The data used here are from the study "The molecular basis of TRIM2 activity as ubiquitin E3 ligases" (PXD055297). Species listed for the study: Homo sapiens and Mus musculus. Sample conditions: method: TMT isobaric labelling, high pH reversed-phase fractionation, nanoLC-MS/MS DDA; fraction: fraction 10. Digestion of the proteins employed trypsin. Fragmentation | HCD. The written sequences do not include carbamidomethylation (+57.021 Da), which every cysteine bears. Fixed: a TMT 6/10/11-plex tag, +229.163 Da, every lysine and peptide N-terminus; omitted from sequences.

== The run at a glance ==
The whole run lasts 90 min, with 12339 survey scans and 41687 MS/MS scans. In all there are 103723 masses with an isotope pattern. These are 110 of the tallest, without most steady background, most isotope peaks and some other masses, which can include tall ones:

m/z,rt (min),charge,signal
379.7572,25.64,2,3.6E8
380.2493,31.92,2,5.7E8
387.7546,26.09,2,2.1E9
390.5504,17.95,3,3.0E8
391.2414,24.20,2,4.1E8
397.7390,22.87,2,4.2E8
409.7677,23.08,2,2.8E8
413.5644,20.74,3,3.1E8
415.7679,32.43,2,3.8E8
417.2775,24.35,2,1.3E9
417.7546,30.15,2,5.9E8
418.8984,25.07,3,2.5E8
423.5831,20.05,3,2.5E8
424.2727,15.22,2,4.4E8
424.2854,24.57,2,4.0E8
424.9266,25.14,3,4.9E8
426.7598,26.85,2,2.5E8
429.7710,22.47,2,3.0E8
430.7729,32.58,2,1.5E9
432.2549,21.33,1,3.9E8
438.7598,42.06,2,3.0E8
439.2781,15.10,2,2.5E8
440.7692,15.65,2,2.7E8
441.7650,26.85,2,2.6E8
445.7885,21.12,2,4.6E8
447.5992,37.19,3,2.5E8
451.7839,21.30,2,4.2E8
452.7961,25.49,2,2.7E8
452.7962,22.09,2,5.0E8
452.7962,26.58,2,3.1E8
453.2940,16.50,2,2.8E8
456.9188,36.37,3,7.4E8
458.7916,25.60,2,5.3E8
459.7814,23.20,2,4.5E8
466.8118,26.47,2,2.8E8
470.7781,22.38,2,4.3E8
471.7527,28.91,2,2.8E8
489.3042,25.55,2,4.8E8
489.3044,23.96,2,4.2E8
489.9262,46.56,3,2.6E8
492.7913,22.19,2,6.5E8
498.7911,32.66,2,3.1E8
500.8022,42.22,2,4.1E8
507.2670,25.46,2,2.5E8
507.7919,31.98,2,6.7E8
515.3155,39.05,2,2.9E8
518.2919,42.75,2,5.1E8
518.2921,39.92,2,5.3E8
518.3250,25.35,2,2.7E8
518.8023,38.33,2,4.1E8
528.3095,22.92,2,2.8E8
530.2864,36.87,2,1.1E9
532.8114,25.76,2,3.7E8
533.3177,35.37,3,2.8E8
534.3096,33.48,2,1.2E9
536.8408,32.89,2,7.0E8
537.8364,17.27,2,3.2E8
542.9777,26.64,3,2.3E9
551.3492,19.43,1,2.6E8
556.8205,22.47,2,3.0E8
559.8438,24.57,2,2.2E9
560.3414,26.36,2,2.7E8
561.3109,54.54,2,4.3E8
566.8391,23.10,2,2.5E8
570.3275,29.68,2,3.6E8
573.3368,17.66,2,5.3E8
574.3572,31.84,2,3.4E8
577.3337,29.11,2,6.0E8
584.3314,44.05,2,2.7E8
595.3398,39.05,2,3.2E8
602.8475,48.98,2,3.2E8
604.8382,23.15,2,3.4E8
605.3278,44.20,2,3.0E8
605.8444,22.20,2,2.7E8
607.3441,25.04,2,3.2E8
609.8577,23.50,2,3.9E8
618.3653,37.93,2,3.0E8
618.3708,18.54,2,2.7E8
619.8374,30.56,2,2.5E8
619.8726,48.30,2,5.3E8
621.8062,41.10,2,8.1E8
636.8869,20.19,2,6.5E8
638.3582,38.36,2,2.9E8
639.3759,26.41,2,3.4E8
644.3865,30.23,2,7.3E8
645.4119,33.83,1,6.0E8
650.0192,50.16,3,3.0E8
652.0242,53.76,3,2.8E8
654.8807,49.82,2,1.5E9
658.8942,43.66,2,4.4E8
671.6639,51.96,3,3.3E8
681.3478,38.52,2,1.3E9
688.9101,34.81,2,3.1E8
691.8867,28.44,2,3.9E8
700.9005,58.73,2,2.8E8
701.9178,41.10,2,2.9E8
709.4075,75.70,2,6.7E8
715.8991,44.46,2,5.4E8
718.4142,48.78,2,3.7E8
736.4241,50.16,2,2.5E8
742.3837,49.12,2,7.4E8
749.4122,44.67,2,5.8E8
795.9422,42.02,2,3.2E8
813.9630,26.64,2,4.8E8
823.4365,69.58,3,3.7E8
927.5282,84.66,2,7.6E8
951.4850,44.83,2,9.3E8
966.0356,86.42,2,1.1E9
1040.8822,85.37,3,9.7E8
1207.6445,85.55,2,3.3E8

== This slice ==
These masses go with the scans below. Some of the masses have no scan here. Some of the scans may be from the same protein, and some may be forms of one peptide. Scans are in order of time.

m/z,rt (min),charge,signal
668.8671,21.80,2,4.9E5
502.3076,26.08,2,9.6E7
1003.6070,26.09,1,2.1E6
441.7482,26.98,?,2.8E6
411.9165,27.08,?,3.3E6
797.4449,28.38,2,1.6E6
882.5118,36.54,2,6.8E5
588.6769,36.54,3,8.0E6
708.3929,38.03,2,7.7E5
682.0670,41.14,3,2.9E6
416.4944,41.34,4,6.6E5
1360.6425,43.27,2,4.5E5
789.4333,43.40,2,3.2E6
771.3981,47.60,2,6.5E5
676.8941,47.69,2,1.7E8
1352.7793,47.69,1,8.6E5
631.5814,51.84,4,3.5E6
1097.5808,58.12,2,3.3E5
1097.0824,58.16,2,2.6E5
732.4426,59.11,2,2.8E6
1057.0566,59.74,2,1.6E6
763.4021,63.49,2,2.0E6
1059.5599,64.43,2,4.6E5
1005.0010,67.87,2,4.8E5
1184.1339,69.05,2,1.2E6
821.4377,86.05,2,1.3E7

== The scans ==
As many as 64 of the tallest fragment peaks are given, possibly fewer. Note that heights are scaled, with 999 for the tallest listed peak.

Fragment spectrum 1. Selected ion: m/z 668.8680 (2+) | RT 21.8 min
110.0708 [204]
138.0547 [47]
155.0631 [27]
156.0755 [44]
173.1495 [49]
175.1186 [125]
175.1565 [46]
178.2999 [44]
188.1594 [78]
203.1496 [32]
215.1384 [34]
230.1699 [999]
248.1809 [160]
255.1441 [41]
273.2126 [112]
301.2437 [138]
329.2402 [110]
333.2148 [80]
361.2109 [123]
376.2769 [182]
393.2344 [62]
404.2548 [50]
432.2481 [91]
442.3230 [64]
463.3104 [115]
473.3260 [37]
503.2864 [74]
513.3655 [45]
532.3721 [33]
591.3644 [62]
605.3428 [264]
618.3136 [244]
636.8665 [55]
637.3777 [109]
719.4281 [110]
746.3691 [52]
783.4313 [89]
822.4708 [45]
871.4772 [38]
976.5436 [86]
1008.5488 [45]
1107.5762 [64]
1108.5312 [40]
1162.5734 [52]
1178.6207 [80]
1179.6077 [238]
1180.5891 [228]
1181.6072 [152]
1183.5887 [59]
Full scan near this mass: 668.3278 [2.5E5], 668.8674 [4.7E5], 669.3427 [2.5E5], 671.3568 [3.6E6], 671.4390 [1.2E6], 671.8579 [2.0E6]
Peak identities: 376.2769 -> y1+, 463.3104 -> y2+, 591.3644 -> y3+, 719.4281 -> y4+, 976.5436 -> y7+, 361.2109 -> b1+, 432.2481 -> b2+, 503.2864 -> b3+, 618.3136 -> b4+, 746.3691 -> b5+, 333.2148 -> a1+, 404.2548 -> a2+, 230.1699 -> tag ion
Proposed peptide: MAADQQSK, 0.99
Protein: Teashirt homolog 2 (Tshz2, Q68FE9)

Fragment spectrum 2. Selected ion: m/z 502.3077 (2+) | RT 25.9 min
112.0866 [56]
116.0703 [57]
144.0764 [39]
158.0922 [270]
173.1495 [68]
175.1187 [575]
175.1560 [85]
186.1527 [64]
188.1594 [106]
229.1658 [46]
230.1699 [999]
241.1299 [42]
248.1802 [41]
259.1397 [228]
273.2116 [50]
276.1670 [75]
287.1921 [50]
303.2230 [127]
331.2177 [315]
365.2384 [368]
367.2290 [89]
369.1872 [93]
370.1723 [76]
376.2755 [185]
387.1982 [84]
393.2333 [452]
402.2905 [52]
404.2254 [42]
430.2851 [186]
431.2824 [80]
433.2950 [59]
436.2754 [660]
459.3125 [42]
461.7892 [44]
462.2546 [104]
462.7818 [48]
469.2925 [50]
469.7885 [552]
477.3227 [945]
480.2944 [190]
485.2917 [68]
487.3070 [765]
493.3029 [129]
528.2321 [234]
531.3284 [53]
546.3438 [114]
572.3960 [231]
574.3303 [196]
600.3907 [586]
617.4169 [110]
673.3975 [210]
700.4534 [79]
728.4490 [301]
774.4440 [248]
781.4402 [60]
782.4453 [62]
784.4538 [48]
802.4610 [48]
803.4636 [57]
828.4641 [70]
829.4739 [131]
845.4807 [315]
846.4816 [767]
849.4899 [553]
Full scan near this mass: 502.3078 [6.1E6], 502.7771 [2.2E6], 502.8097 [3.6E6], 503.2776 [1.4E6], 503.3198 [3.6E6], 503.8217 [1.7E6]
Peak identities: 175.1187 -> y1+, 276.1670 -> y2+, 404.2254 -> y3+, 574.3303 -> y5+, 673.3975 -> y6+, 331.2177 -> b1+, 430.2851 -> b2+, 487.3070 -> b3+, 600.3907 -> b4+, 728.4490 -> b5+, 158.0922 -> y1-NH3+, 259.1397 -> y2-NH3+, 387.1982 -> y3-NH3+, 469.2925 -> b3-H2O+, 303.2230 -> a1+, 402.2905 -> a2+, 459.3125 -> a3+, 572.3960 -> a4+, 700.4534 -> a5+, 493.3029 -> parent-H2O++, 112.0866 -> imm. R-NH3, 230.1699 -> tag ion
Proposed peptide: TVGLQTR, 0.98
Protein: Very-long-chain 3-oxoacyl-CoA reductase (Hsd17b12, O70503)

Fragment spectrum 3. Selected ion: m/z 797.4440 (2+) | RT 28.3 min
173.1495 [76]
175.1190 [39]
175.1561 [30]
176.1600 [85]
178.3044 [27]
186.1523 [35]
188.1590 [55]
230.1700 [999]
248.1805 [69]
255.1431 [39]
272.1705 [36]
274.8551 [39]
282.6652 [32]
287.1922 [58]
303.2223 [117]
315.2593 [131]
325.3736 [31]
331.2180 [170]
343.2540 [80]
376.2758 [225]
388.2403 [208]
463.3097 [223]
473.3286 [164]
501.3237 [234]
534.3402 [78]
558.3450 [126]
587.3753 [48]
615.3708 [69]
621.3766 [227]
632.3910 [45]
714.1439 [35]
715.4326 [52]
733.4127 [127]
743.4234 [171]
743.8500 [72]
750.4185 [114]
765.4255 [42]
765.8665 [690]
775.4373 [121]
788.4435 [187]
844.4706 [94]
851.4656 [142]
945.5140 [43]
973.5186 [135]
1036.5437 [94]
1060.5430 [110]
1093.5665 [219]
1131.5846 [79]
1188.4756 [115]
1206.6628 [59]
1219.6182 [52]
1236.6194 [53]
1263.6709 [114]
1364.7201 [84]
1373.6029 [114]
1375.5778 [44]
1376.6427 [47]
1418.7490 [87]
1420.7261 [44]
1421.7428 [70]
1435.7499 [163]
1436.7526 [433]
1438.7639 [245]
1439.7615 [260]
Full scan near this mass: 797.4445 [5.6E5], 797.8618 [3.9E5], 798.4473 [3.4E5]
Peak identities: 376.2758 -> y1+, 463.3097 -> y2+, 534.3402 -> y3+, 621.3766 -> y4+, 750.4185 -> y5+, 851.4656 -> y6+, 1036.5437 -> y8+, 1093.5665 -> y9+, 1206.6628 -> y10+, 1263.6709 -> y11+, 331.2180 -> b1+, 388.2403 -> b2+, 501.3237 -> b3+, 558.3450 -> b4+, 615.3708 -> b5+, 743.4234 -> b6+, 844.4706 -> b7+, 973.5186 -> b8+, 1060.5430 -> b9+, 1131.5846 -> b10+, 303.2223 -> a1+, 473.3286 -> a3+, 587.3753 -> a5+, 715.4326 -> a6+, 945.5140 -> a8+, 788.4435 -> parent-H2O++, 230.1700 -> tag ion
Proposed peptide: TGLGGQTESASK, 0.99
Protein: CST complex subunit CTC1 (Ctc1, Q5SUQ9)

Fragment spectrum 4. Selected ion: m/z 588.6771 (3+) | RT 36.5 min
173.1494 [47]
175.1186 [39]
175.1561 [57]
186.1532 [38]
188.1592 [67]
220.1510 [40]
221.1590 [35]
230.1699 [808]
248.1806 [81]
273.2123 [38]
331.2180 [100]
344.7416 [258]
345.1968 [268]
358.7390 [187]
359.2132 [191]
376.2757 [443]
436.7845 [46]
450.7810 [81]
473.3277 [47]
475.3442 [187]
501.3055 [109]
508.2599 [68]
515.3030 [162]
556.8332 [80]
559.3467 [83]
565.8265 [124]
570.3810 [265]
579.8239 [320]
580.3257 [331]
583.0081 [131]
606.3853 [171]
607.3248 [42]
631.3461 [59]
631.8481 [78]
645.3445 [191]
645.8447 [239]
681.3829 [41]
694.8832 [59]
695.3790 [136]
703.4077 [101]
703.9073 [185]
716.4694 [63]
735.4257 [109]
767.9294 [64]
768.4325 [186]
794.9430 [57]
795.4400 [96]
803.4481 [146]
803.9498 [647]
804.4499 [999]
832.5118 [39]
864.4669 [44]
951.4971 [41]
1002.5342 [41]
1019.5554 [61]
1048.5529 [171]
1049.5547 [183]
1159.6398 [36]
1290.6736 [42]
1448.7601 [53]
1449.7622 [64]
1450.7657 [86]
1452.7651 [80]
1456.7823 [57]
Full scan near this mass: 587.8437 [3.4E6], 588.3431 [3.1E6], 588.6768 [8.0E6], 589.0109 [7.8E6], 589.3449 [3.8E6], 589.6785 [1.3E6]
Peak identities: 376.2757 -> y1+, 475.3442 -> y2+, 606.3853 -> y3+, 735.4257 -> y4+, 864.4669 -> y5+, 951.4971 -> y6+, 1048.5529 -> y7+, 703.4077 -> y8++, 359.2132 -> b1+, 716.4694 -> b2+, 358.7390 -> b2++, 450.7810 -> b4++, 515.3030 -> b5++, 579.8239 -> b6++, 645.3445 -> b7++, 694.8832 -> b8++, 331.2180 -> a1+, 583.0081 -> parent-NH3+++, 230.1699 -> tag ion, 580.3257 -> b6++ isotope, 645.8447 -> b7++ isotope, 1049.5547 -> y7+ isotope
Proposed peptide: EKPSEEMVK, 0.99
Protein: Integrator complex subunit 3 (Ints3, Q7TPD0)

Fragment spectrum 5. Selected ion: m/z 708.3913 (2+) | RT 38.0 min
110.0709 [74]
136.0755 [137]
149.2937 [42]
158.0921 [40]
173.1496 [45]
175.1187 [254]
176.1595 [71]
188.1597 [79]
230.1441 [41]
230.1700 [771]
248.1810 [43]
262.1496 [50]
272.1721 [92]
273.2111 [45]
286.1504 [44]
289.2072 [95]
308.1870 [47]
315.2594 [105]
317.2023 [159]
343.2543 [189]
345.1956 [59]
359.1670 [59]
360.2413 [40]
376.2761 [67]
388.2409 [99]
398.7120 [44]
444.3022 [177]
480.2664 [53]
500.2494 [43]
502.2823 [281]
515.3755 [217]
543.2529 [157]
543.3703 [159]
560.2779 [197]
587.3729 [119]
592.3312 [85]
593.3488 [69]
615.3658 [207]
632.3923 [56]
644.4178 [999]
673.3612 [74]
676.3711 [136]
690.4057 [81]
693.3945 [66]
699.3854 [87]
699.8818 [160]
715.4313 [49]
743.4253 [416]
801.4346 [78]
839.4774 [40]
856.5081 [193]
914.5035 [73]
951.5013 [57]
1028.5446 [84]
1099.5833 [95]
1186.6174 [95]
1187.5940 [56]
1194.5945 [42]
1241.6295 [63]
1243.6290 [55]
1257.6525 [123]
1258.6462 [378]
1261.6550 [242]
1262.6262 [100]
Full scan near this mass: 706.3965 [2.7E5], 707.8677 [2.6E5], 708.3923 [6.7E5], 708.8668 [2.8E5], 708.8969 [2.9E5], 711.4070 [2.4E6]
Peak identities: 175.1187 -> y1+, 262.1496 -> y2+, 560.2779 -> y5+, 673.3612 -> y6+, 914.5035 -> y8+, 1028.5446 -> y9+, 1099.5833 -> y10+, 317.2023 -> b1+, 388.2409 -> b2+, 502.2823 -> b3+, 615.3658 -> b4+, 743.4253 -> b5+, 856.5081 -> b6+, 158.0921 -> y1-NH3+, 359.1670 -> y3-NH3+, 543.2529 -> y5-NH3+, 839.4774 -> b6-NH3+, 289.2072 -> a1+, 360.2413 -> a2+, 587.3729 -> a4+, 715.4313 -> a5+, 699.3854 -> parent-H2O++, 699.8818 -> parent-NH3++, 230.1700 -> tag ion
Proposed peptide: SANLQLPSNSR, 0.99
Protein: Teashirt homolog 2 (Tshz2, Q68FE9)

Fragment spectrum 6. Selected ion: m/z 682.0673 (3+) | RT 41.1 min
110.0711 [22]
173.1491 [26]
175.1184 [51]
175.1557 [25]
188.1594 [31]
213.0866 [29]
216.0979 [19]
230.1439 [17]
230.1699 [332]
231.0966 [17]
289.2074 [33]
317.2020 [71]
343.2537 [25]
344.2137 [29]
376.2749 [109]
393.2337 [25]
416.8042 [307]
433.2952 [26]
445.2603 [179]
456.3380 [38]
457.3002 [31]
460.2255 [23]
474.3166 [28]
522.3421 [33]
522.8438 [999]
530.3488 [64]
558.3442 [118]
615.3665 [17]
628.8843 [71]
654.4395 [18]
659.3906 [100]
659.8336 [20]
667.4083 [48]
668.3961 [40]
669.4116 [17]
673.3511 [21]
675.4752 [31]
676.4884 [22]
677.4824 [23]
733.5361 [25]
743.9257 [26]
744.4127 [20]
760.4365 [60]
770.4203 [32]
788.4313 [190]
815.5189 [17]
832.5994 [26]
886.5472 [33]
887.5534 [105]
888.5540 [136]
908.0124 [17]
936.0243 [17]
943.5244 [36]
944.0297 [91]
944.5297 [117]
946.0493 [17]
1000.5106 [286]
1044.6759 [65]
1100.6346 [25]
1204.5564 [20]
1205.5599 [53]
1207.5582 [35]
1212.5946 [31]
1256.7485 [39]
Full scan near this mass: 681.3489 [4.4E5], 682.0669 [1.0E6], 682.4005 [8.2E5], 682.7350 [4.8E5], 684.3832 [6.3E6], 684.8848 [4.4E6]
Peak identities: 376.2749 -> y1+, 733.5361 -> y2+, 832.5994 -> y3+, 416.8042 -> y3++, 474.3166 -> y4++, 1044.6759 -> y5+, 522.8438 -> y5++, 1256.7485 -> y7+, 628.8843 -> y7++, 743.9257 -> y9++, 317.2020 -> b1+, 445.2603 -> b2+, 558.3442 -> b3+, 659.3906 -> b4+, 788.4313 -> b5+, 1000.5106 -> b7+, 1212.5946 -> b9+, 770.4203 -> b5-H2O+, 289.2074 -> a1+, 530.3488 -> a3+, 760.4365 -> a5+, 213.0866 -> internal PD, 231.0966 -> internal TE, 669.4116 -> internal PDVK, 230.1699 -> tag ion
Proposed peptide: SQITEPDPDVKK, 0.99
Protein: Protein IMPACT (Impact, O55091)

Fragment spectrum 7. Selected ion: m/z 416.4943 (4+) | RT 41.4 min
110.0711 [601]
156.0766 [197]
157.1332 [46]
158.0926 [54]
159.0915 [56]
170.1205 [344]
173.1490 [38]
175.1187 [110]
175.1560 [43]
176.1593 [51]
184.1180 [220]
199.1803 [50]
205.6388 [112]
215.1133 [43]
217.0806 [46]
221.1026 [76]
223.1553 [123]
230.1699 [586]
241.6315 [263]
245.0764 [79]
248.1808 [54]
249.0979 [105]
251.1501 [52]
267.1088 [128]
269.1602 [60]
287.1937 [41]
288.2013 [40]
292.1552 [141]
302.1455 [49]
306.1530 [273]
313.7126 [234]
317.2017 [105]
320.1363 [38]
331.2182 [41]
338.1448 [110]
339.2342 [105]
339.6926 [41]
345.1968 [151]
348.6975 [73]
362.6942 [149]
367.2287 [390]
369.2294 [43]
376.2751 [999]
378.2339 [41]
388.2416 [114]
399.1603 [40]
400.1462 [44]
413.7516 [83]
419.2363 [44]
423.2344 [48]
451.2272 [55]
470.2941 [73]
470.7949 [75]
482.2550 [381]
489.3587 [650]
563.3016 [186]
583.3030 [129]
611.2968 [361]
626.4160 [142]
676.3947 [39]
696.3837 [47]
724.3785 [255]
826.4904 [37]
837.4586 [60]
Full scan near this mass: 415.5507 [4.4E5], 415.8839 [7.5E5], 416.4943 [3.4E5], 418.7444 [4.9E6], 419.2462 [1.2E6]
Peak identities: 376.2751 -> y1+, 489.3587 -> y2+, 626.4160 -> y3+, 313.7126 -> y3++, 378.2339 -> y4++, 826.4904 -> y5+, 413.7516 -> y5++, 470.2941 -> y6++, 367.2287 -> b1+, 184.1180 -> b1++, 482.2550 -> b2+, 241.6315 -> b2++, 611.2968 -> b3+, 306.1530 -> b3++, 724.3785 -> b4+, 362.6942 -> b4++, 837.4586 -> b5+, 419.2363 -> b5++, 369.2294 -> y4-H2O++, 339.2342 -> a1+, 583.3030 -> a3+, 696.3837 -> a4+, 217.0806 -> internal DE-CO, 223.1553 -> internal HI-CO, 245.0764 -> internal DE, 249.0979 -> internal EH-H2O, 251.1501 -> internal HI, 267.1088 -> internal EH, 320.1363 -> internal AEH-H2O, 338.1448 -> internal AEH, 451.2272 -> internal LAEH, 110.0711 -> imm. H, 230.1699 -> tag ion, 470.7949 -> y6++ isotope
Proposed peptide: HDELLAEHIK, 0.99
Protein: Integrator complex subunit 3 (Ints3, Q7TPD0)

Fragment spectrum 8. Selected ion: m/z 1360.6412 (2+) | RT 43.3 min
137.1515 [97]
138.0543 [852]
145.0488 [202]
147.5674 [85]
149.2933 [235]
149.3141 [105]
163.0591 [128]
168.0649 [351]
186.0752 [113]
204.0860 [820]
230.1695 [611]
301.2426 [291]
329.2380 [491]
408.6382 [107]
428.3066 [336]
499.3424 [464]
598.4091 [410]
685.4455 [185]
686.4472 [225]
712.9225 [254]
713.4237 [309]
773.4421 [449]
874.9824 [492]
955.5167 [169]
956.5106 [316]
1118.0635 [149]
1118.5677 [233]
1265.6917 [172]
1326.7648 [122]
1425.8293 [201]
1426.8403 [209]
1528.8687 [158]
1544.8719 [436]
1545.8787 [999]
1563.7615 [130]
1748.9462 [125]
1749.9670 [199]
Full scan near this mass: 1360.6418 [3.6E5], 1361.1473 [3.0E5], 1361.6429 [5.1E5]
Peak identities: 329.2380 -> b1+, 428.3066 -> b2+, 499.3424 -> b3+, 598.4091 -> b4+, 685.4455 -> b5+, 301.2426 -> a1+, 138.0543 -> oxonium HexNAc fragment, 168.0649 -> oxonium HexNAc-2H2O, 186.0752 -> oxonium HexNAc-H2O, 204.0860 -> oxonium HexNAc, 955.5167 -> Y3++, 1544.8719 -> Y1+, 230.1695 -> tag ion
Proposed peptide: VVAVSPAN[Glycan:HexNAc2Hex6]ISR, 0.90
Protein: Plexin-B1 (Plxnb1, Q8CJH3)

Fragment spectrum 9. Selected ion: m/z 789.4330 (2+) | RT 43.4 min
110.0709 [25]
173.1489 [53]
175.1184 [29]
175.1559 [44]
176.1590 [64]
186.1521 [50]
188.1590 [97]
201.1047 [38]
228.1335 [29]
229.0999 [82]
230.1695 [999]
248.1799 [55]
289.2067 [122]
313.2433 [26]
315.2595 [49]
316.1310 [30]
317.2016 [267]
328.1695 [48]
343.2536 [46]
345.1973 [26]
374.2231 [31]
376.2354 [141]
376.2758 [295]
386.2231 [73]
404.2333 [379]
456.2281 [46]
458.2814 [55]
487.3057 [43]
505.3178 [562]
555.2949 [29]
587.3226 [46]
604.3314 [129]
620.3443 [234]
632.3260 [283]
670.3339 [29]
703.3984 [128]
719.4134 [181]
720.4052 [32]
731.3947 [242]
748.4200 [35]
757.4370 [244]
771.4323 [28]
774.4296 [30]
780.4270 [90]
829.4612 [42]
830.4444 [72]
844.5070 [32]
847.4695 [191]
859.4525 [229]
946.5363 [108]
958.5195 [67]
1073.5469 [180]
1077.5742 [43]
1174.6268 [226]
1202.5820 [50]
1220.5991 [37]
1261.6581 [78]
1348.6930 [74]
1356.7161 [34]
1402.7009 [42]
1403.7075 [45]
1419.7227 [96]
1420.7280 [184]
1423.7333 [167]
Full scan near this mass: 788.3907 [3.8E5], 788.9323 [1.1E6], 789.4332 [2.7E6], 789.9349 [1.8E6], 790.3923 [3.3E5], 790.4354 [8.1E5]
Peak identities: 376.2758 -> y1+, 505.3178 -> y2+, 620.3443 -> y3+, 719.4134 -> y4+, 847.4695 -> y5+, 946.5363 -> y6+, 1077.5742 -> y7+, 1174.6268 -> y8+, 1261.6581 -> y9+, 317.2016 -> b1+, 404.2333 -> b2+, 632.3260 -> b4+, 731.3947 -> b5+, 859.4525 -> b6+, 958.5195 -> b7+, 1073.5469 -> b8+, 1202.5820 -> b9+, 487.3057 -> y2-H2O+, 829.4612 -> y5-H2O+, 830.4444 -> y5-NH3+, 386.2231 -> b2-H2O+, 289.2067 -> a1+, 376.2354 -> a2+, 604.3314 -> a4+, 703.3984 -> a5+, 780.4270 -> parent-H2O++, 201.1047 -> internal PM-CO, 228.1335 -> internal VQ, 229.0999 -> internal PM, 316.1310 -> internal SPM, 328.1695 -> internal PMV, 456.2281 -> internal PMVQ, 555.2949 -> internal PMVQV, 230.1695 -> tag ion
Proposed peptide: SSPMVQVDEK, 0.99
Protein: La-related protein 4 (Larp4, Q8BWW4)

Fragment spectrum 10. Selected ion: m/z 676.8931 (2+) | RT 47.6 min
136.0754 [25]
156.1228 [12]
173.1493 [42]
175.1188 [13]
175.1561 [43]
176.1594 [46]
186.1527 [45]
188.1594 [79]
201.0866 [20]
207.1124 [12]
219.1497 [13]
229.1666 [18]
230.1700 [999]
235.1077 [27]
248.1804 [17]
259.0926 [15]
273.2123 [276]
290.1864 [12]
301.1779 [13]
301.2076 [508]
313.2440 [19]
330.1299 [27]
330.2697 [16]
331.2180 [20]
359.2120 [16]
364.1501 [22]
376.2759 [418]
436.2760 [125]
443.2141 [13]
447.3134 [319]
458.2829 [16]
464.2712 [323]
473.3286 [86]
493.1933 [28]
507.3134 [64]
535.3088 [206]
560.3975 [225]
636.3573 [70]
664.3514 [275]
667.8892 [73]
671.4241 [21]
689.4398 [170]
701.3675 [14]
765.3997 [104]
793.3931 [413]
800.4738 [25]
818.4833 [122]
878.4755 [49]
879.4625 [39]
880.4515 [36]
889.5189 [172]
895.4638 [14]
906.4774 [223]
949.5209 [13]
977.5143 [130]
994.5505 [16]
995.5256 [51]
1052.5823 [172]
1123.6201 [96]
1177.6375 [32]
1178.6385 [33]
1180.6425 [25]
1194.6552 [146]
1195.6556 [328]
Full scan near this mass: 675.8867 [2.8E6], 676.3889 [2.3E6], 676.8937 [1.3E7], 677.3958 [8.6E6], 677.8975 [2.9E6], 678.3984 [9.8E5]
Peak identities: 376.2759 -> y1+, 447.3134 -> y2+, 560.3975 -> y3+, 689.4398 -> y4+, 818.4833 -> y5+, 889.5189 -> y6+, 1052.5823 -> y7+, 301.2076 -> b1+, 464.2712 -> b2+, 535.3088 -> b3+, 664.3514 -> b4+, 793.3931 -> b5+, 906.4774 -> b6+, 977.5143 -> b7+, 671.4241 -> y4-H2O+, 800.4738 -> y5-H2O+, 273.2123 -> a1+, 436.2760 -> a2+, 507.3134 -> a3+, 636.3573 -> a4+, 765.3997 -> a5+, 949.5209 -> a7+, 667.8892 -> parent-H2O++, 201.0866 -> internal AE, 207.1124 -> internal YA-CO, 235.1077 -> internal YA, 259.0926 -> internal EE, 330.1299 -> internal AEE, 364.1501 -> internal YAE, 443.2141 -> internal AEEL, 493.1933 -> internal YAEE, 136.0754 -> imm. Y, 230.1700 -> tag ion
Proposed peptide: AYAEELAK, 0.99
Protein: Very-long-chain 3-oxoacyl-CoA reductase (Hsd17b12, O70503)

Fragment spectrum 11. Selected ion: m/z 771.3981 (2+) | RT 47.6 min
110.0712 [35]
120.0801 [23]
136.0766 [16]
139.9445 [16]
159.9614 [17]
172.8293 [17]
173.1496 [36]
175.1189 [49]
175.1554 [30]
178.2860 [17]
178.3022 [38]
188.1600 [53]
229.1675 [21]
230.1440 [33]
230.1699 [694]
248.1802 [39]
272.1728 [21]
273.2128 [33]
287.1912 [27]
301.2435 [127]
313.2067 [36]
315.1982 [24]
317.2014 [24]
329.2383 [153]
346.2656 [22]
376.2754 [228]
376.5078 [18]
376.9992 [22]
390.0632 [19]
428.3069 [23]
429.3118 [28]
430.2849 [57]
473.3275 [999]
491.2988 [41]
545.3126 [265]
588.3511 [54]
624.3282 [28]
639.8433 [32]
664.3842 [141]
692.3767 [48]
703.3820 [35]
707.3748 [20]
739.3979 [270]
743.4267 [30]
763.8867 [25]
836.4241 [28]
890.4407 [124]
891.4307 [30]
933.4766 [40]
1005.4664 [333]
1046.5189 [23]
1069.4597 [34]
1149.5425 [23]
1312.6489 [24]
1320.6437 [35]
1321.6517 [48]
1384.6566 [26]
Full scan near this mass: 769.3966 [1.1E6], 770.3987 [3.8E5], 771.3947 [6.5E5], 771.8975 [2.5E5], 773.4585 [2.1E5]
Peak identities: 376.2754 -> y1+, 473.3275 -> y2+, 588.3511 -> y3+, 703.3820 -> y4+, 329.2383 -> b1+, 430.2849 -> b2+, 545.3126 -> b3+, 692.3767 -> b4+, 1069.4597 -> b7+, 890.4407 -> b6-CH4SO+, 1005.4664 -> b7-CH4SO+, 301.2435 -> a1+, 664.3842 -> a4+, 739.3979 -> parent-CH4SO++, 120.0801 -> imm. F, 230.1699 -> tag ion
Proposed peptide: VTDFM[Oxidation]DDPK, 0.99
Protein: Protein IMPACT (Impact, O55091)

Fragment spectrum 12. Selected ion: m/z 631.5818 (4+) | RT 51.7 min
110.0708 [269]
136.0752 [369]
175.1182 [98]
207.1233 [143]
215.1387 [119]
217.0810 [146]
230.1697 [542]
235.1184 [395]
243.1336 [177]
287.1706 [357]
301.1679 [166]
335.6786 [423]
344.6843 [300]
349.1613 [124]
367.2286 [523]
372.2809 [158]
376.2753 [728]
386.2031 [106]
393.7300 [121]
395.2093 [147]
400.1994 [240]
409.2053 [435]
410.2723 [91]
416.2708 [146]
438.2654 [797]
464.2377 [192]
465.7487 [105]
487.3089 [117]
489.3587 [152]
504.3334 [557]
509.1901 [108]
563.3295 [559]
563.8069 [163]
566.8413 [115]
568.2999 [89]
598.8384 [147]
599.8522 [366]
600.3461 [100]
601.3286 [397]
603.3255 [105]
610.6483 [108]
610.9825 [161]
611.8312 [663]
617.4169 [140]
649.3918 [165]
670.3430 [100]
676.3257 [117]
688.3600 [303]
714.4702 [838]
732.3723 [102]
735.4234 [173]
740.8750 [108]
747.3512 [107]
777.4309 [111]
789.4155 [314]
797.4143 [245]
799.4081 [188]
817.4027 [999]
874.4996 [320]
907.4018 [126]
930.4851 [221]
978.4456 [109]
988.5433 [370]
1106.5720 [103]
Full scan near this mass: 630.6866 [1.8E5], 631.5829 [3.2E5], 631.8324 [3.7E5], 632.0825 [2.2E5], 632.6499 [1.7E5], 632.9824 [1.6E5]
Peak identities: 376.2753 -> y1+, 504.3334 -> y2+, 617.4169 -> y3+, 714.4702 -> y4+, 874.4996 -> y5+, 988.5433 -> y6+, 611.8312 -> y8++, 740.8750 -> y10++, 797.4143 -> y11++, 367.2286 -> b1+, 438.2654 -> b2+, 601.3286 -> b3+, 301.1679 -> b3++, 688.3600 -> b4+, 344.6843 -> b4++, 817.4027 -> b5+, 409.2053 -> b5++, 930.4851 -> b6+, 465.7487 -> b6++, 487.3089 -> y2-NH3+, 335.6786 -> b4-H2O++, 400.1994 -> b5-H2O++, 410.2723 -> a2+, 207.1233 -> internal PH-CO, 215.1387 -> internal EI-CO, 217.0810 -> internal SE, 235.1184 -> internal PH, 243.1336 -> internal EI, 349.1613 -> internal PHN, 509.1901 -> internal PHNC, 110.0708 -> imm. H, 136.0752 -> imm. Y, 230.1697 -> tag ion
Proposed peptide: HAYSEILEEPHNCPLQK, 0.99
Protein: CST complex subunit CTC1 (Ctc1, Q5SUQ9)

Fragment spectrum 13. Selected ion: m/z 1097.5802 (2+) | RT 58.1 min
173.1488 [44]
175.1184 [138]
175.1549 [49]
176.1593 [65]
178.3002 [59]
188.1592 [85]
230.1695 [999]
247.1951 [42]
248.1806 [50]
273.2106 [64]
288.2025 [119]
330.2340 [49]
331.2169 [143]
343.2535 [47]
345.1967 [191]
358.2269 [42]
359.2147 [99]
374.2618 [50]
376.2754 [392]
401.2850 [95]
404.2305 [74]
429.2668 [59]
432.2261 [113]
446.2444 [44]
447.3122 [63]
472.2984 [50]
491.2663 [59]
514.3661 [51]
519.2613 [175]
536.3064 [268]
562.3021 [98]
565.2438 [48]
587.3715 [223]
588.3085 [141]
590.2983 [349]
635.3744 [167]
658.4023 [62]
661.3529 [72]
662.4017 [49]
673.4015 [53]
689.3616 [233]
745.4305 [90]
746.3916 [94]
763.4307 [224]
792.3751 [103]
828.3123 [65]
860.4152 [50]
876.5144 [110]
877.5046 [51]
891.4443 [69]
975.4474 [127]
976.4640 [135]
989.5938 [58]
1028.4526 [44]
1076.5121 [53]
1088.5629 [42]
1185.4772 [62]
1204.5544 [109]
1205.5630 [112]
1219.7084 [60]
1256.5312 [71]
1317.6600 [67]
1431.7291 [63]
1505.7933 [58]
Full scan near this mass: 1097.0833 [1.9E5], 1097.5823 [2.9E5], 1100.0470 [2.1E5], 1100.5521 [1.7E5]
Peak identities: 376.2754 -> y1+, 536.3064 -> y2+, 635.3744 -> y3+, 763.4307 -> y4+, 876.5144 -> y5+, 989.5938 -> y6+, 345.1967 -> b1+, 432.2261 -> b2+, 519.2613 -> b3+, 590.2983 -> b4+, 689.3616 -> b5+, 746.3916 -> b6+, 860.4152 -> b7+, 975.4474 -> b8+, 1076.5121 -> b9+, 1204.5544 -> b10+, 1317.6600 -> b11+, 404.2305 -> a2+, 491.2663 -> a3+, 562.3021 -> a4+, 1088.5629 -> parent-NH3++, 230.1695 -> tag ion, 1205.5630 -> b10+ isotope
Proposed peptide: DSSAVGNDTQLIQVCK selected as M+1, 0.90; DSSAVGNDTQ[Deamidated]LIQVCK, 0.05
Protein: Telomerase-binding protein EST1A (Smg6, P61406)

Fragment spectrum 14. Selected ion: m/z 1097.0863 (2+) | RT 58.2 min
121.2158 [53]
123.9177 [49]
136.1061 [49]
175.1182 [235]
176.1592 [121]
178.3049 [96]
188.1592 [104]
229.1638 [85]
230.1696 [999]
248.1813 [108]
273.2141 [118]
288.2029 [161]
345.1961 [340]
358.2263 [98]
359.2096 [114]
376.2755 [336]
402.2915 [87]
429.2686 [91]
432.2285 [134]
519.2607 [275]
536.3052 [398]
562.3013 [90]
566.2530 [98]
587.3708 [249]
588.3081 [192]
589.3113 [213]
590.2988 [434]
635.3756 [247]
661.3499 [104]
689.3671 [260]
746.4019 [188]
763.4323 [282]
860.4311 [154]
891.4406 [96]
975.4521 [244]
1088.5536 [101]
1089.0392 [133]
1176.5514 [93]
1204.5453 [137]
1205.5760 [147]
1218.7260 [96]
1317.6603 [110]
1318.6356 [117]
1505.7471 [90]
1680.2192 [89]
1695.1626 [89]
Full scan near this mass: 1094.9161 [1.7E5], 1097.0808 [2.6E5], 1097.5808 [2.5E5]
Peak identities: 376.2755 -> y1+, 536.3052 -> y2+, 635.3756 -> y3+, 763.4323 -> y4+, 345.1961 -> b1+, 432.2285 -> b2+, 519.2607 -> b3+, 590.2988 -> b4+, 689.3671 -> b5+, 860.4311 -> b7+, 975.4521 -> b8+, 1317.6603 -> b11+, 562.3013 -> a4+, 230.1696 -> tag ion
Proposed peptide: DSSAVGNDTQLIQVCK, 0.99
Protein: Telomerase-binding protein EST1A (Smg6, P61406)

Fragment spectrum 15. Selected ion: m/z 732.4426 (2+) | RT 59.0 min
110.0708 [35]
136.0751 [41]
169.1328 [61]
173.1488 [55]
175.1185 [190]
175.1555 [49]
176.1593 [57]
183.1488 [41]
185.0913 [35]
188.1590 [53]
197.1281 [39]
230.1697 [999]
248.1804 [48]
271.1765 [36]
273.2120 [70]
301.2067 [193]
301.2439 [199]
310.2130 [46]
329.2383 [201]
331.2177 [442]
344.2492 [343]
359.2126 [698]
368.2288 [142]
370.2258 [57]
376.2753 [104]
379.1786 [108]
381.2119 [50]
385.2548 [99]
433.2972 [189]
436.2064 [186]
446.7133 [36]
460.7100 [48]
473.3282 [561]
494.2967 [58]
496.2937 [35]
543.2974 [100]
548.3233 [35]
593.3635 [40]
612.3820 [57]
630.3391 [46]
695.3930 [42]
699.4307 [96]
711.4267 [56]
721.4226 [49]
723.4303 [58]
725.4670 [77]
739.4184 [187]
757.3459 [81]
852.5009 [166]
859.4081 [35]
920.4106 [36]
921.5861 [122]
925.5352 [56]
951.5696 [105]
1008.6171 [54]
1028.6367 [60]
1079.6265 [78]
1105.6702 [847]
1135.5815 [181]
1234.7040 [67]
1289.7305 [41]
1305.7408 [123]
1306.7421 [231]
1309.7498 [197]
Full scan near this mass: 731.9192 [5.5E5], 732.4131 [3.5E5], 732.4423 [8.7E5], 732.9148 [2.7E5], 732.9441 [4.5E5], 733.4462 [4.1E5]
Peak identities: 175.1185 -> y1+, 385.2548 -> y3+, 612.3820 -> y5+, 725.4670 -> y6+, 921.5861 -> y8+, 1008.6171 -> y9+, 1105.6702 -> y10+, 359.2126 -> b1+, 543.2974 -> b3+, 739.4184 -> b5+, 852.5009 -> b6+, 951.5696 -> b7+, 1079.6265 -> b8+, 271.1765 -> y2-NH3+, 368.2288 -> y3-NH3+, 331.2177 -> a1+, 711.4267 -> a5+, 723.4303 -> parent-H2O++, 310.2130 -> internal PVL, 381.2119 -> internal PSPV, 494.2967 -> internal PSPVL, 593.3635 -> internal PSPVLV, 230.1697 -> tag ion
Proposed peptide: EPSPVLVQPLR, 0.99
Protein: La-related protein 4 (Larp4, Q8BWW4)

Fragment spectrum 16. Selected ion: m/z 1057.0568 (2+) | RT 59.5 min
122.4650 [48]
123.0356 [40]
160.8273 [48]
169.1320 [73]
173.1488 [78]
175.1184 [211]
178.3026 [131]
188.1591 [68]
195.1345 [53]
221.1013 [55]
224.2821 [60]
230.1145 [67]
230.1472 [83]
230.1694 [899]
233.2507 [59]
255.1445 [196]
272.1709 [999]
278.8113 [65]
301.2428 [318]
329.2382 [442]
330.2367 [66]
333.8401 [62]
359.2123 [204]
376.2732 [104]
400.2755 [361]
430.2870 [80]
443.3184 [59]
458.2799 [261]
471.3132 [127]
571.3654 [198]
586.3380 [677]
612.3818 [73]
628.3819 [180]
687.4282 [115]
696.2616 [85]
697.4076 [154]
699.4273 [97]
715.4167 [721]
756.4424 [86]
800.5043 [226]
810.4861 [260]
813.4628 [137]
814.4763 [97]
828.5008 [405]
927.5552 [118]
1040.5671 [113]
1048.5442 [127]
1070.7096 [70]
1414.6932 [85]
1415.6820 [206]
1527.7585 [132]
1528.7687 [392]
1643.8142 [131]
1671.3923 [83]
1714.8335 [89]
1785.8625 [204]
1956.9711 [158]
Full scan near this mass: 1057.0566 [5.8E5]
Peak identities: 175.1184 -> y1+, 272.1709 -> y2+, 1414.6932 -> y16+, 1527.7585 -> y17+, 329.2382 -> b1+, 400.2755 -> b2+, 471.3132 -> b3+, 586.3380 -> b4+, 699.4273 -> b5+, 756.4424 -> b6+, 813.4628 -> b7+, 255.1445 -> y2-NH3+, 301.2428 -> a1+, 443.3184 -> a3+, 1048.5442 -> parent-NH3++, 230.1694 -> tag ion
Proposed peptide: VAADLGGLGTGSGSGSPVEPR, 0.90
Protein: Multiple epidermal growth factor-like domains protein 8 (Megf8, P60882)

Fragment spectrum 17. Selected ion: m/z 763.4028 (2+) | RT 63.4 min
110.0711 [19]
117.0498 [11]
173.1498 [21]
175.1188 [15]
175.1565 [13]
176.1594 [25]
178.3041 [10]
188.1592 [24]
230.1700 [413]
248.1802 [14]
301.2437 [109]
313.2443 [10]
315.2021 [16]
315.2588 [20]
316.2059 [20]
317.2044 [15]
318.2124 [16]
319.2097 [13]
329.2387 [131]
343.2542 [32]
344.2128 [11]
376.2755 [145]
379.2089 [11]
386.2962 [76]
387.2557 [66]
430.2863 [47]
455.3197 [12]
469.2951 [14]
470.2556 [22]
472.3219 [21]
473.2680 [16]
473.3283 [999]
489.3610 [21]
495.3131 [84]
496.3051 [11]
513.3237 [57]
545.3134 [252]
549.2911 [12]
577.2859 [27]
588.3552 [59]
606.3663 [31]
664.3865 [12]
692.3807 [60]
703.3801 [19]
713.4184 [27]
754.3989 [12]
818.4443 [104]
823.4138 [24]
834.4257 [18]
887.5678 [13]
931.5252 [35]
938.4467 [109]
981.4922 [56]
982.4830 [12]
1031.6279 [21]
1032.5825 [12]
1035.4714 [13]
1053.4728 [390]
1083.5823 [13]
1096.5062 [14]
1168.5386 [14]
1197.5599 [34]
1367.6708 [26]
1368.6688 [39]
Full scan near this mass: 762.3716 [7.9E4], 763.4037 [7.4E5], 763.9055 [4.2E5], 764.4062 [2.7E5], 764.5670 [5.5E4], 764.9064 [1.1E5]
Compared with scan 11, the neutral mass is about 15.99 Da lighter. Shared peaks include scan 11's b1+, b2+, b3+, b4+, y1+, y2+, y3+ and y4+. Shifted by that mass: that scan's b7+ to 1053.4728.
Peak identities: 376.2755 -> y1+, 473.3283 -> y2+, 588.3552 -> y3+, 703.3801 -> y4+, 834.4257 -> y5+, 981.4922 -> y6+, 1096.5062 -> y7+, 1197.5599 -> y8+, 329.2387 -> b1+, 430.2863 -> b2+, 545.3134 -> b3+, 692.3807 -> b4+, 823.4138 -> b5+, 938.4467 -> b6+, 1053.4728 -> b7+, 455.3197 -> y2-H2O+, 1035.4714 -> b7-H2O+, 301.2437 -> a1+, 664.3865 -> a4+, 754.3989 -> parent-H2O++, 230.1700 -> tag ion
Proposed peptide: VTDFMDDPK, 0.99
Protein: Protein IMPACT (Impact, O55091)

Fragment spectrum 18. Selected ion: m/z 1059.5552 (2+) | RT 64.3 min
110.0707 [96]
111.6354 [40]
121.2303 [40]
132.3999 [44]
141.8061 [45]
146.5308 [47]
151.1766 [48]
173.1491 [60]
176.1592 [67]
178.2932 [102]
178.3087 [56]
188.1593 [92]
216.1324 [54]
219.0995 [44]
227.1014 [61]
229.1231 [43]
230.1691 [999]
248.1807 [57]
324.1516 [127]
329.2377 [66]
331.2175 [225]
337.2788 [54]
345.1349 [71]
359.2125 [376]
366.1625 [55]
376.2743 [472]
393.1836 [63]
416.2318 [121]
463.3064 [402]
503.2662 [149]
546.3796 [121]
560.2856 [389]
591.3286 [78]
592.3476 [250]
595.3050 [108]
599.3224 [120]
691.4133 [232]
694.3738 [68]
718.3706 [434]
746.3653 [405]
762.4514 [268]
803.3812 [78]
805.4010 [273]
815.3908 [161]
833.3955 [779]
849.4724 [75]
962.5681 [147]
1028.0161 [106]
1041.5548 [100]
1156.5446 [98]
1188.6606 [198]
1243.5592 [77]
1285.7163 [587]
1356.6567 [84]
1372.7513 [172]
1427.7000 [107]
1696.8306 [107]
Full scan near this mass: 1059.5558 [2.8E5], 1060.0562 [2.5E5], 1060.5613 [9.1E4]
Peak identities: 376.2743 -> y1+, 463.3064 -> y2+, 592.3476 -> y3+, 691.4133 -> y4+, 762.4514 -> y5+, 962.5681 -> y7+, 1188.6606 -> y9+, 1285.7163 -> y10+, 1372.7513 -> y11+, 359.2125 -> b1+, 416.2318 -> b2+, 503.2662 -> b3+, 560.2856 -> b4+, 746.3653 -> b5+, 833.3955 -> b6+, 1156.5446 -> b9+, 1356.6567 -> b11+, 1427.7000 -> b12+, 815.3908 -> b6-H2O+, 331.2175 -> a1+, 718.3706 -> a5+, 805.4010 -> a6+, 227.1014 -> internal PE, 324.1516 -> internal PPE, 595.3050 -> internal PPESLA, 230.1691 -> tag ion
Proposed peptide: EGSGWSPPESLAVESK, 0.99
Protein: CST complex subunit CTC1 (Ctc1, Q5SUQ9)

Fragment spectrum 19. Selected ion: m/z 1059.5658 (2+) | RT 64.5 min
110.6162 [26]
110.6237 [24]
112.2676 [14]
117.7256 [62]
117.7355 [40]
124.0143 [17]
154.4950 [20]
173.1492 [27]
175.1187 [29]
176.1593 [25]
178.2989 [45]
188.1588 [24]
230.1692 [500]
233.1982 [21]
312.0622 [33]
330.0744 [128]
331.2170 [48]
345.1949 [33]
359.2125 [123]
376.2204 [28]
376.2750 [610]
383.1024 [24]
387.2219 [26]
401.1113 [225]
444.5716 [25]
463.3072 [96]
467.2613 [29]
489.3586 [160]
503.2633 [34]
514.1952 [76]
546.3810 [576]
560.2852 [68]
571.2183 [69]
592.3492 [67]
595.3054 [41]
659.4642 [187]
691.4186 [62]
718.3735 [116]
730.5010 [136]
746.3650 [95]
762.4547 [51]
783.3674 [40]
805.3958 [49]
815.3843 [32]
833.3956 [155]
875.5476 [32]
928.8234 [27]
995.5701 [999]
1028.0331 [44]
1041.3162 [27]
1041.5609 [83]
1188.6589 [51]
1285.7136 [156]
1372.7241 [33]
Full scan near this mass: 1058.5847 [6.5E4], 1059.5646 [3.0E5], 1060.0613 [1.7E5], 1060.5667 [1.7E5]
The same precursor as scan 18 and at about the same time. Recurring here: scan 18's b6+, y1+, y2+, y3+, y4+, y5+, y9+ and y10+.
Peak identities: 376.2750 -> y1+, 463.3072 -> y2+, 592.3492 -> y3+, 691.4186 -> y4+, 762.4547 -> y5+, 875.5476 -> y6+, 1188.6589 -> y9+, 1285.7136 -> y10+, 359.2125 -> b1+, 503.2633 -> b3+, 560.2852 -> b4+, 746.3650 -> b5+, 833.3956 -> b6+, 815.3843 -> b6-H2O+, 331.2170 -> a1+, 718.3735 -> a5+, 595.3054 -> internal PPESLA, 230.1692 -> tag ion
Proposed peptide: EGSGWSPPESLAVESK, 0.90
Protein: CST complex subunit CTC1 (Ctc1, Q5SUQ9)

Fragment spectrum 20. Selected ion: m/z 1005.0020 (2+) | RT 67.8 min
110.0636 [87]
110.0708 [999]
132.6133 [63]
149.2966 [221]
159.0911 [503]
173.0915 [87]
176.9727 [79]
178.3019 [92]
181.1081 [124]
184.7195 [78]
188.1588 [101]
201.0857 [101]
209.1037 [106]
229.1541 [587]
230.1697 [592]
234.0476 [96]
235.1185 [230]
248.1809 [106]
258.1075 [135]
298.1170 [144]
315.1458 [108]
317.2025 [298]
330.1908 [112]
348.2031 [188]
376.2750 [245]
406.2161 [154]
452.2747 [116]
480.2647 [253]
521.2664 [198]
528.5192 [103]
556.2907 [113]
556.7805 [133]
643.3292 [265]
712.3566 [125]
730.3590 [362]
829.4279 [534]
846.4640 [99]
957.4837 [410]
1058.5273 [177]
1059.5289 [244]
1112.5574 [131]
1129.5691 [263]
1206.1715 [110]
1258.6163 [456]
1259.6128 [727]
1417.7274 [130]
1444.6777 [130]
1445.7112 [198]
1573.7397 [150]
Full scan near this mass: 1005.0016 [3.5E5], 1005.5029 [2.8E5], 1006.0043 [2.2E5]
Peak identities: 229.1541 -> y2+, 317.2025 -> b1+, 480.2647 -> b2+, 643.3292 -> b3+, 730.3590 -> b4+, 829.4279 -> b5+, 957.4837 -> b6+, 1058.5273 -> b7+, 1129.5691 -> b8+, 1258.6163 -> b9+, 1444.6777 -> b10+, 348.2031 -> y3-H2O+, 712.3566 -> b4-H2O+, 1112.5574 -> b8-NH3+, 452.2747 -> a2+, 173.0915 -> internal TA, 181.1081 -> internal AH-CO, 201.0857 -> internal AE, 209.1037 -> internal AH, 235.1185 -> internal HP, 315.1458 -> internal WQ, 110.0708 -> imm. H, 159.0911 -> imm. W, 230.1697 -> tag ion
Proposed peptide: SYYSVQTAEWQAHPL, 0.99
Protein: Prenylcysteine oxidase 1-like (Pcyox1l, Q8C7K6)

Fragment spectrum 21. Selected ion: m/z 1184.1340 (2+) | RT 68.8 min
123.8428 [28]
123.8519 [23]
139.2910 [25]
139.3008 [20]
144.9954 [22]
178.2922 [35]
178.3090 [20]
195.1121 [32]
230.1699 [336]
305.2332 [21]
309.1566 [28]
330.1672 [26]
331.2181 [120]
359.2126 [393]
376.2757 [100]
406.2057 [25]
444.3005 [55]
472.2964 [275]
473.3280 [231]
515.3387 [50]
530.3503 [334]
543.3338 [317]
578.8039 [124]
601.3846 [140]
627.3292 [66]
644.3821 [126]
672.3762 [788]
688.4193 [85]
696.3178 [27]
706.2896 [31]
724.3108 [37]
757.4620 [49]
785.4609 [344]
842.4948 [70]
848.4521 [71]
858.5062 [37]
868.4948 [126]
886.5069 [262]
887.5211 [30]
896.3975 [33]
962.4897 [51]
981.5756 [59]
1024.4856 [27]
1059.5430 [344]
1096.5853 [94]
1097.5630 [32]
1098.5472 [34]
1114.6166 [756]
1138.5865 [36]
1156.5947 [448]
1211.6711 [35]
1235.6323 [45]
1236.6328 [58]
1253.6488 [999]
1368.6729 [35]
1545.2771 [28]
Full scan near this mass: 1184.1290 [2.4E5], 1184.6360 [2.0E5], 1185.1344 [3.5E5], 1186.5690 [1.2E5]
Peak identities: 376.2757 -> y1+, 473.3280 -> y2+, 530.3503 -> y3+, 601.3846 -> y4+, 688.4193 -> y5+, 848.4521 -> y6+, 962.4897 -> y7+, 1059.5430 -> y8+, 1156.5947 -> y9+, 578.8039 -> y9++, 1253.6488 -> y10+, 627.3292 -> y10++, 1368.6729 -> y11+, 359.2126 -> b1+, 472.2964 -> b2+, 543.3338 -> b3+, 672.3762 -> b4+, 785.4609 -> b5+, 886.5069 -> b6+, 1114.6166 -> b8+, 1211.6711 -> b9+, 1138.5865 -> y9-H2O+, 1235.6323 -> y10-H2O+, 1236.6328 -> y10-NH3+, 868.4948 -> b6-H2O+, 981.5756 -> b7-H2O+, 331.2181 -> a1+, 444.3005 -> a2+, 515.3387 -> a3+, 644.3821 -> a4+, 757.4620 -> a5+, 195.1121 -> internal PP, 309.1566 -> internal PPN, 330.1672 -> internal TLD, 406.2057 -> internal PPPN, 230.1699 -> tag ion
Proposed peptide: ELAEITLDPPPNCSAGPK, 0.99
Protein: Ubiquitin-conjugating enzyme E2 E2 (Ube2e2, Q91W82) (or a close relative)

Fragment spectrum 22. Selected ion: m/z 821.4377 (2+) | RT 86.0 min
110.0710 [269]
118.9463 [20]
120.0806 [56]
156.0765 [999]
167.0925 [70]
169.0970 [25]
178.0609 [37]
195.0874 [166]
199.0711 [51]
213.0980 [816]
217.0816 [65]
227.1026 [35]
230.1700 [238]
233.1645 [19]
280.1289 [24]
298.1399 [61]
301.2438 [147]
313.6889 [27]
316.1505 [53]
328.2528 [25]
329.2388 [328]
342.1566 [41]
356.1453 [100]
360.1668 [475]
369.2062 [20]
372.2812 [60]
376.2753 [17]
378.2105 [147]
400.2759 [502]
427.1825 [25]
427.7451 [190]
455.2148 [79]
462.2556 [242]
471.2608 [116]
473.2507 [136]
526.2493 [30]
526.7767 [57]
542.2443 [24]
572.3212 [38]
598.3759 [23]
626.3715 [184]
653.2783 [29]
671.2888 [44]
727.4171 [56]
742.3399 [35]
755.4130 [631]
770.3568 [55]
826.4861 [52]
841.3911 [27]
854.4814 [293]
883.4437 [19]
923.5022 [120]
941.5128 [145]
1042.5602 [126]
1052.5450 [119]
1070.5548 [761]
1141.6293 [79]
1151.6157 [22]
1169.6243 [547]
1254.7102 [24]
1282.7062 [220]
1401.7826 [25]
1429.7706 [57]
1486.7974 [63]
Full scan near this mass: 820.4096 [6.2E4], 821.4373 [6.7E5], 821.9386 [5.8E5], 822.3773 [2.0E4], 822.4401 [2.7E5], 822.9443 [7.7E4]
Peak identities: 156.0765 -> y1+, 213.0980 -> y2+, 360.1668 -> y3+, 473.2507 -> y4+, 572.3212 -> y5+, 329.2388 -> b1+, 400.2759 -> b2+, 626.3715 -> b4+, 755.4130 -> b5+, 854.4814 -> b6+, 941.5128 -> b7+, 1070.5548 -> b8+, 1169.6243 -> b9+, 1282.7062 -> b10+, 1429.7706 -> b11+, 1486.7974 -> b12+, 195.0874 -> y2-H2O+, 342.1566 -> y3-H2O+, 923.5022 -> b7-H2O+, 1052.5450 -> b8-H2O+, 1151.6157 -> b9-H2O+, 301.2438 -> a1+, 372.2812 -> a2+, 598.3759 -> a4+, 727.4171 -> a5+, 826.4861 -> a6+, 1042.5602 -> a8+, 1141.6293 -> a9+, 1254.7102 -> a10+, 1401.7826 -> a11+, 169.0970 -> internal AP, 199.0711 -> internal SE-H2O, 217.0816 -> internal SE, 227.1026 -> internal PE, 280.1289 -> internal APE-H2O, 298.1399 -> internal APE, 316.1505 -> internal EVS, 356.1453 -> internal PEE, 427.1825 -> internal APEE, 455.2148 -> internal PEEV, 542.2443 -> internal PEEVS, 671.2888 -> internal PEEVSE, 110.0710 -> imm. H, 120.0806 -> imm. F, 230.1700 -> tag ion
Proposed peptide: VAPEEVSEVIFGH, 0.99
Protein: Acetyl-CoA acetyltransferase, cytosolic (Acat2, Q8CAY6)

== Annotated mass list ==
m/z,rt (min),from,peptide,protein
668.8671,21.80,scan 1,MAADQQSK,Tshz2
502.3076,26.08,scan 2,TVGLQTR,Hsd17b12
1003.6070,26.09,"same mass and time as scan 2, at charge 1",TVGLQTR,Hsd17b12
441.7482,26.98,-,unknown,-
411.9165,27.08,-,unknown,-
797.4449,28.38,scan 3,TGLGGQTESASK,Ctc1
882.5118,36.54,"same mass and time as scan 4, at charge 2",EKPSEEMVK,Ints3
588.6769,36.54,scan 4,EKPSEEMVK,Ints3
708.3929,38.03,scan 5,SANLQLPSNSR,Tshz2
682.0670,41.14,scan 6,SQITEPDPDVKK,Impact
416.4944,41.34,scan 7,HDELLAEHIK,Ints3
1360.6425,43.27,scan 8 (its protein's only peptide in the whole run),VVAVSPAN[Glycan:HexNAc2Hex6]ISR,Plxnb1 (rests on one peptide)
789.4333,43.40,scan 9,SSPMVQVDEK,Larp4
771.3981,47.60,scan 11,VTDFM[Oxidation]DDPK,Impact
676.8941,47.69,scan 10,AYAEELAK,Hsd17b12
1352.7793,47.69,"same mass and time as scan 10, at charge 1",AYAEELAK,Hsd17b12
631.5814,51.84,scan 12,HAYSEILEEPHNCPLQK,Ctc1
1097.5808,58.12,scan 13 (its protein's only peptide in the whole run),DSSAVGNDTQLIQVCK selected as M+1,Smg6 (rests on one peptide)
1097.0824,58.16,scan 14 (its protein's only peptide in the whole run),DSSAVGNDTQLIQVCK,Smg6 (rests on one peptide)
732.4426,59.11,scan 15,EPSPVLVQPLR,Larp4
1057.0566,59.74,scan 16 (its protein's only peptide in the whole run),VAADLGGLGTGSGSGSPVEPR,Megf8 (rests on one peptide)
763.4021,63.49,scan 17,VTDFMDDPK,Impact
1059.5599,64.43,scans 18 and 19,EGSGWSPPESLAVESK,Ctc1
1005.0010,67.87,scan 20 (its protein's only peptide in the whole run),SYYSVQTAEWQAHPL,Pcyox1l (rests on one peptide)
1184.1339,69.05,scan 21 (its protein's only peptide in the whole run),ELAEITLDPPPNCSAGPK,Ube2e2 (or a close relative) (rests on one peptide)
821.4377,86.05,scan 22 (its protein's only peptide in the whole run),VAPEEVSEVIFGH,Acat2 (rests on one peptide)

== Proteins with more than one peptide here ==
- Scans 1 and 5: 2 peptides of Teashirt homolog 2 (Tshz2, Q68FE9). These scans cover residues 350-360 and 955-962 of its 1030 residues.
- Scans 2 and 10: 2 peptides of Very-long-chain 3-oxoacyl-CoA reductase (Hsd17b12, O70503). These scans cover residues 65-72 and 262-268 of its 312 residues.
- Scans 3, 12, 18 and 19: 3 peptides of CST complex subunit CTC1 (Ctc1, Q5SUQ9). These scans cover residues 521-537, 772-787 and 1117-1128 of its 1212 residues.
- Scans 4 and 7: 2 peptides of Integrator complex subunit 3 (Ints3, Q7TPD0). These scans cover residues 849-857 and 882-891 of its 1041 residues.
- Scans 6, 11 and 17: 2 peptides of Protein IMPACT (Impact, O55091). These scans cover residues 41-49 and 117-128 of its 318 residues.
- Scans 9 and 15: 2 peptides of La-related protein 4 (Larp4, Q8BWW4). These scans cover residues 175-184 and 624-634 of its 719 residues.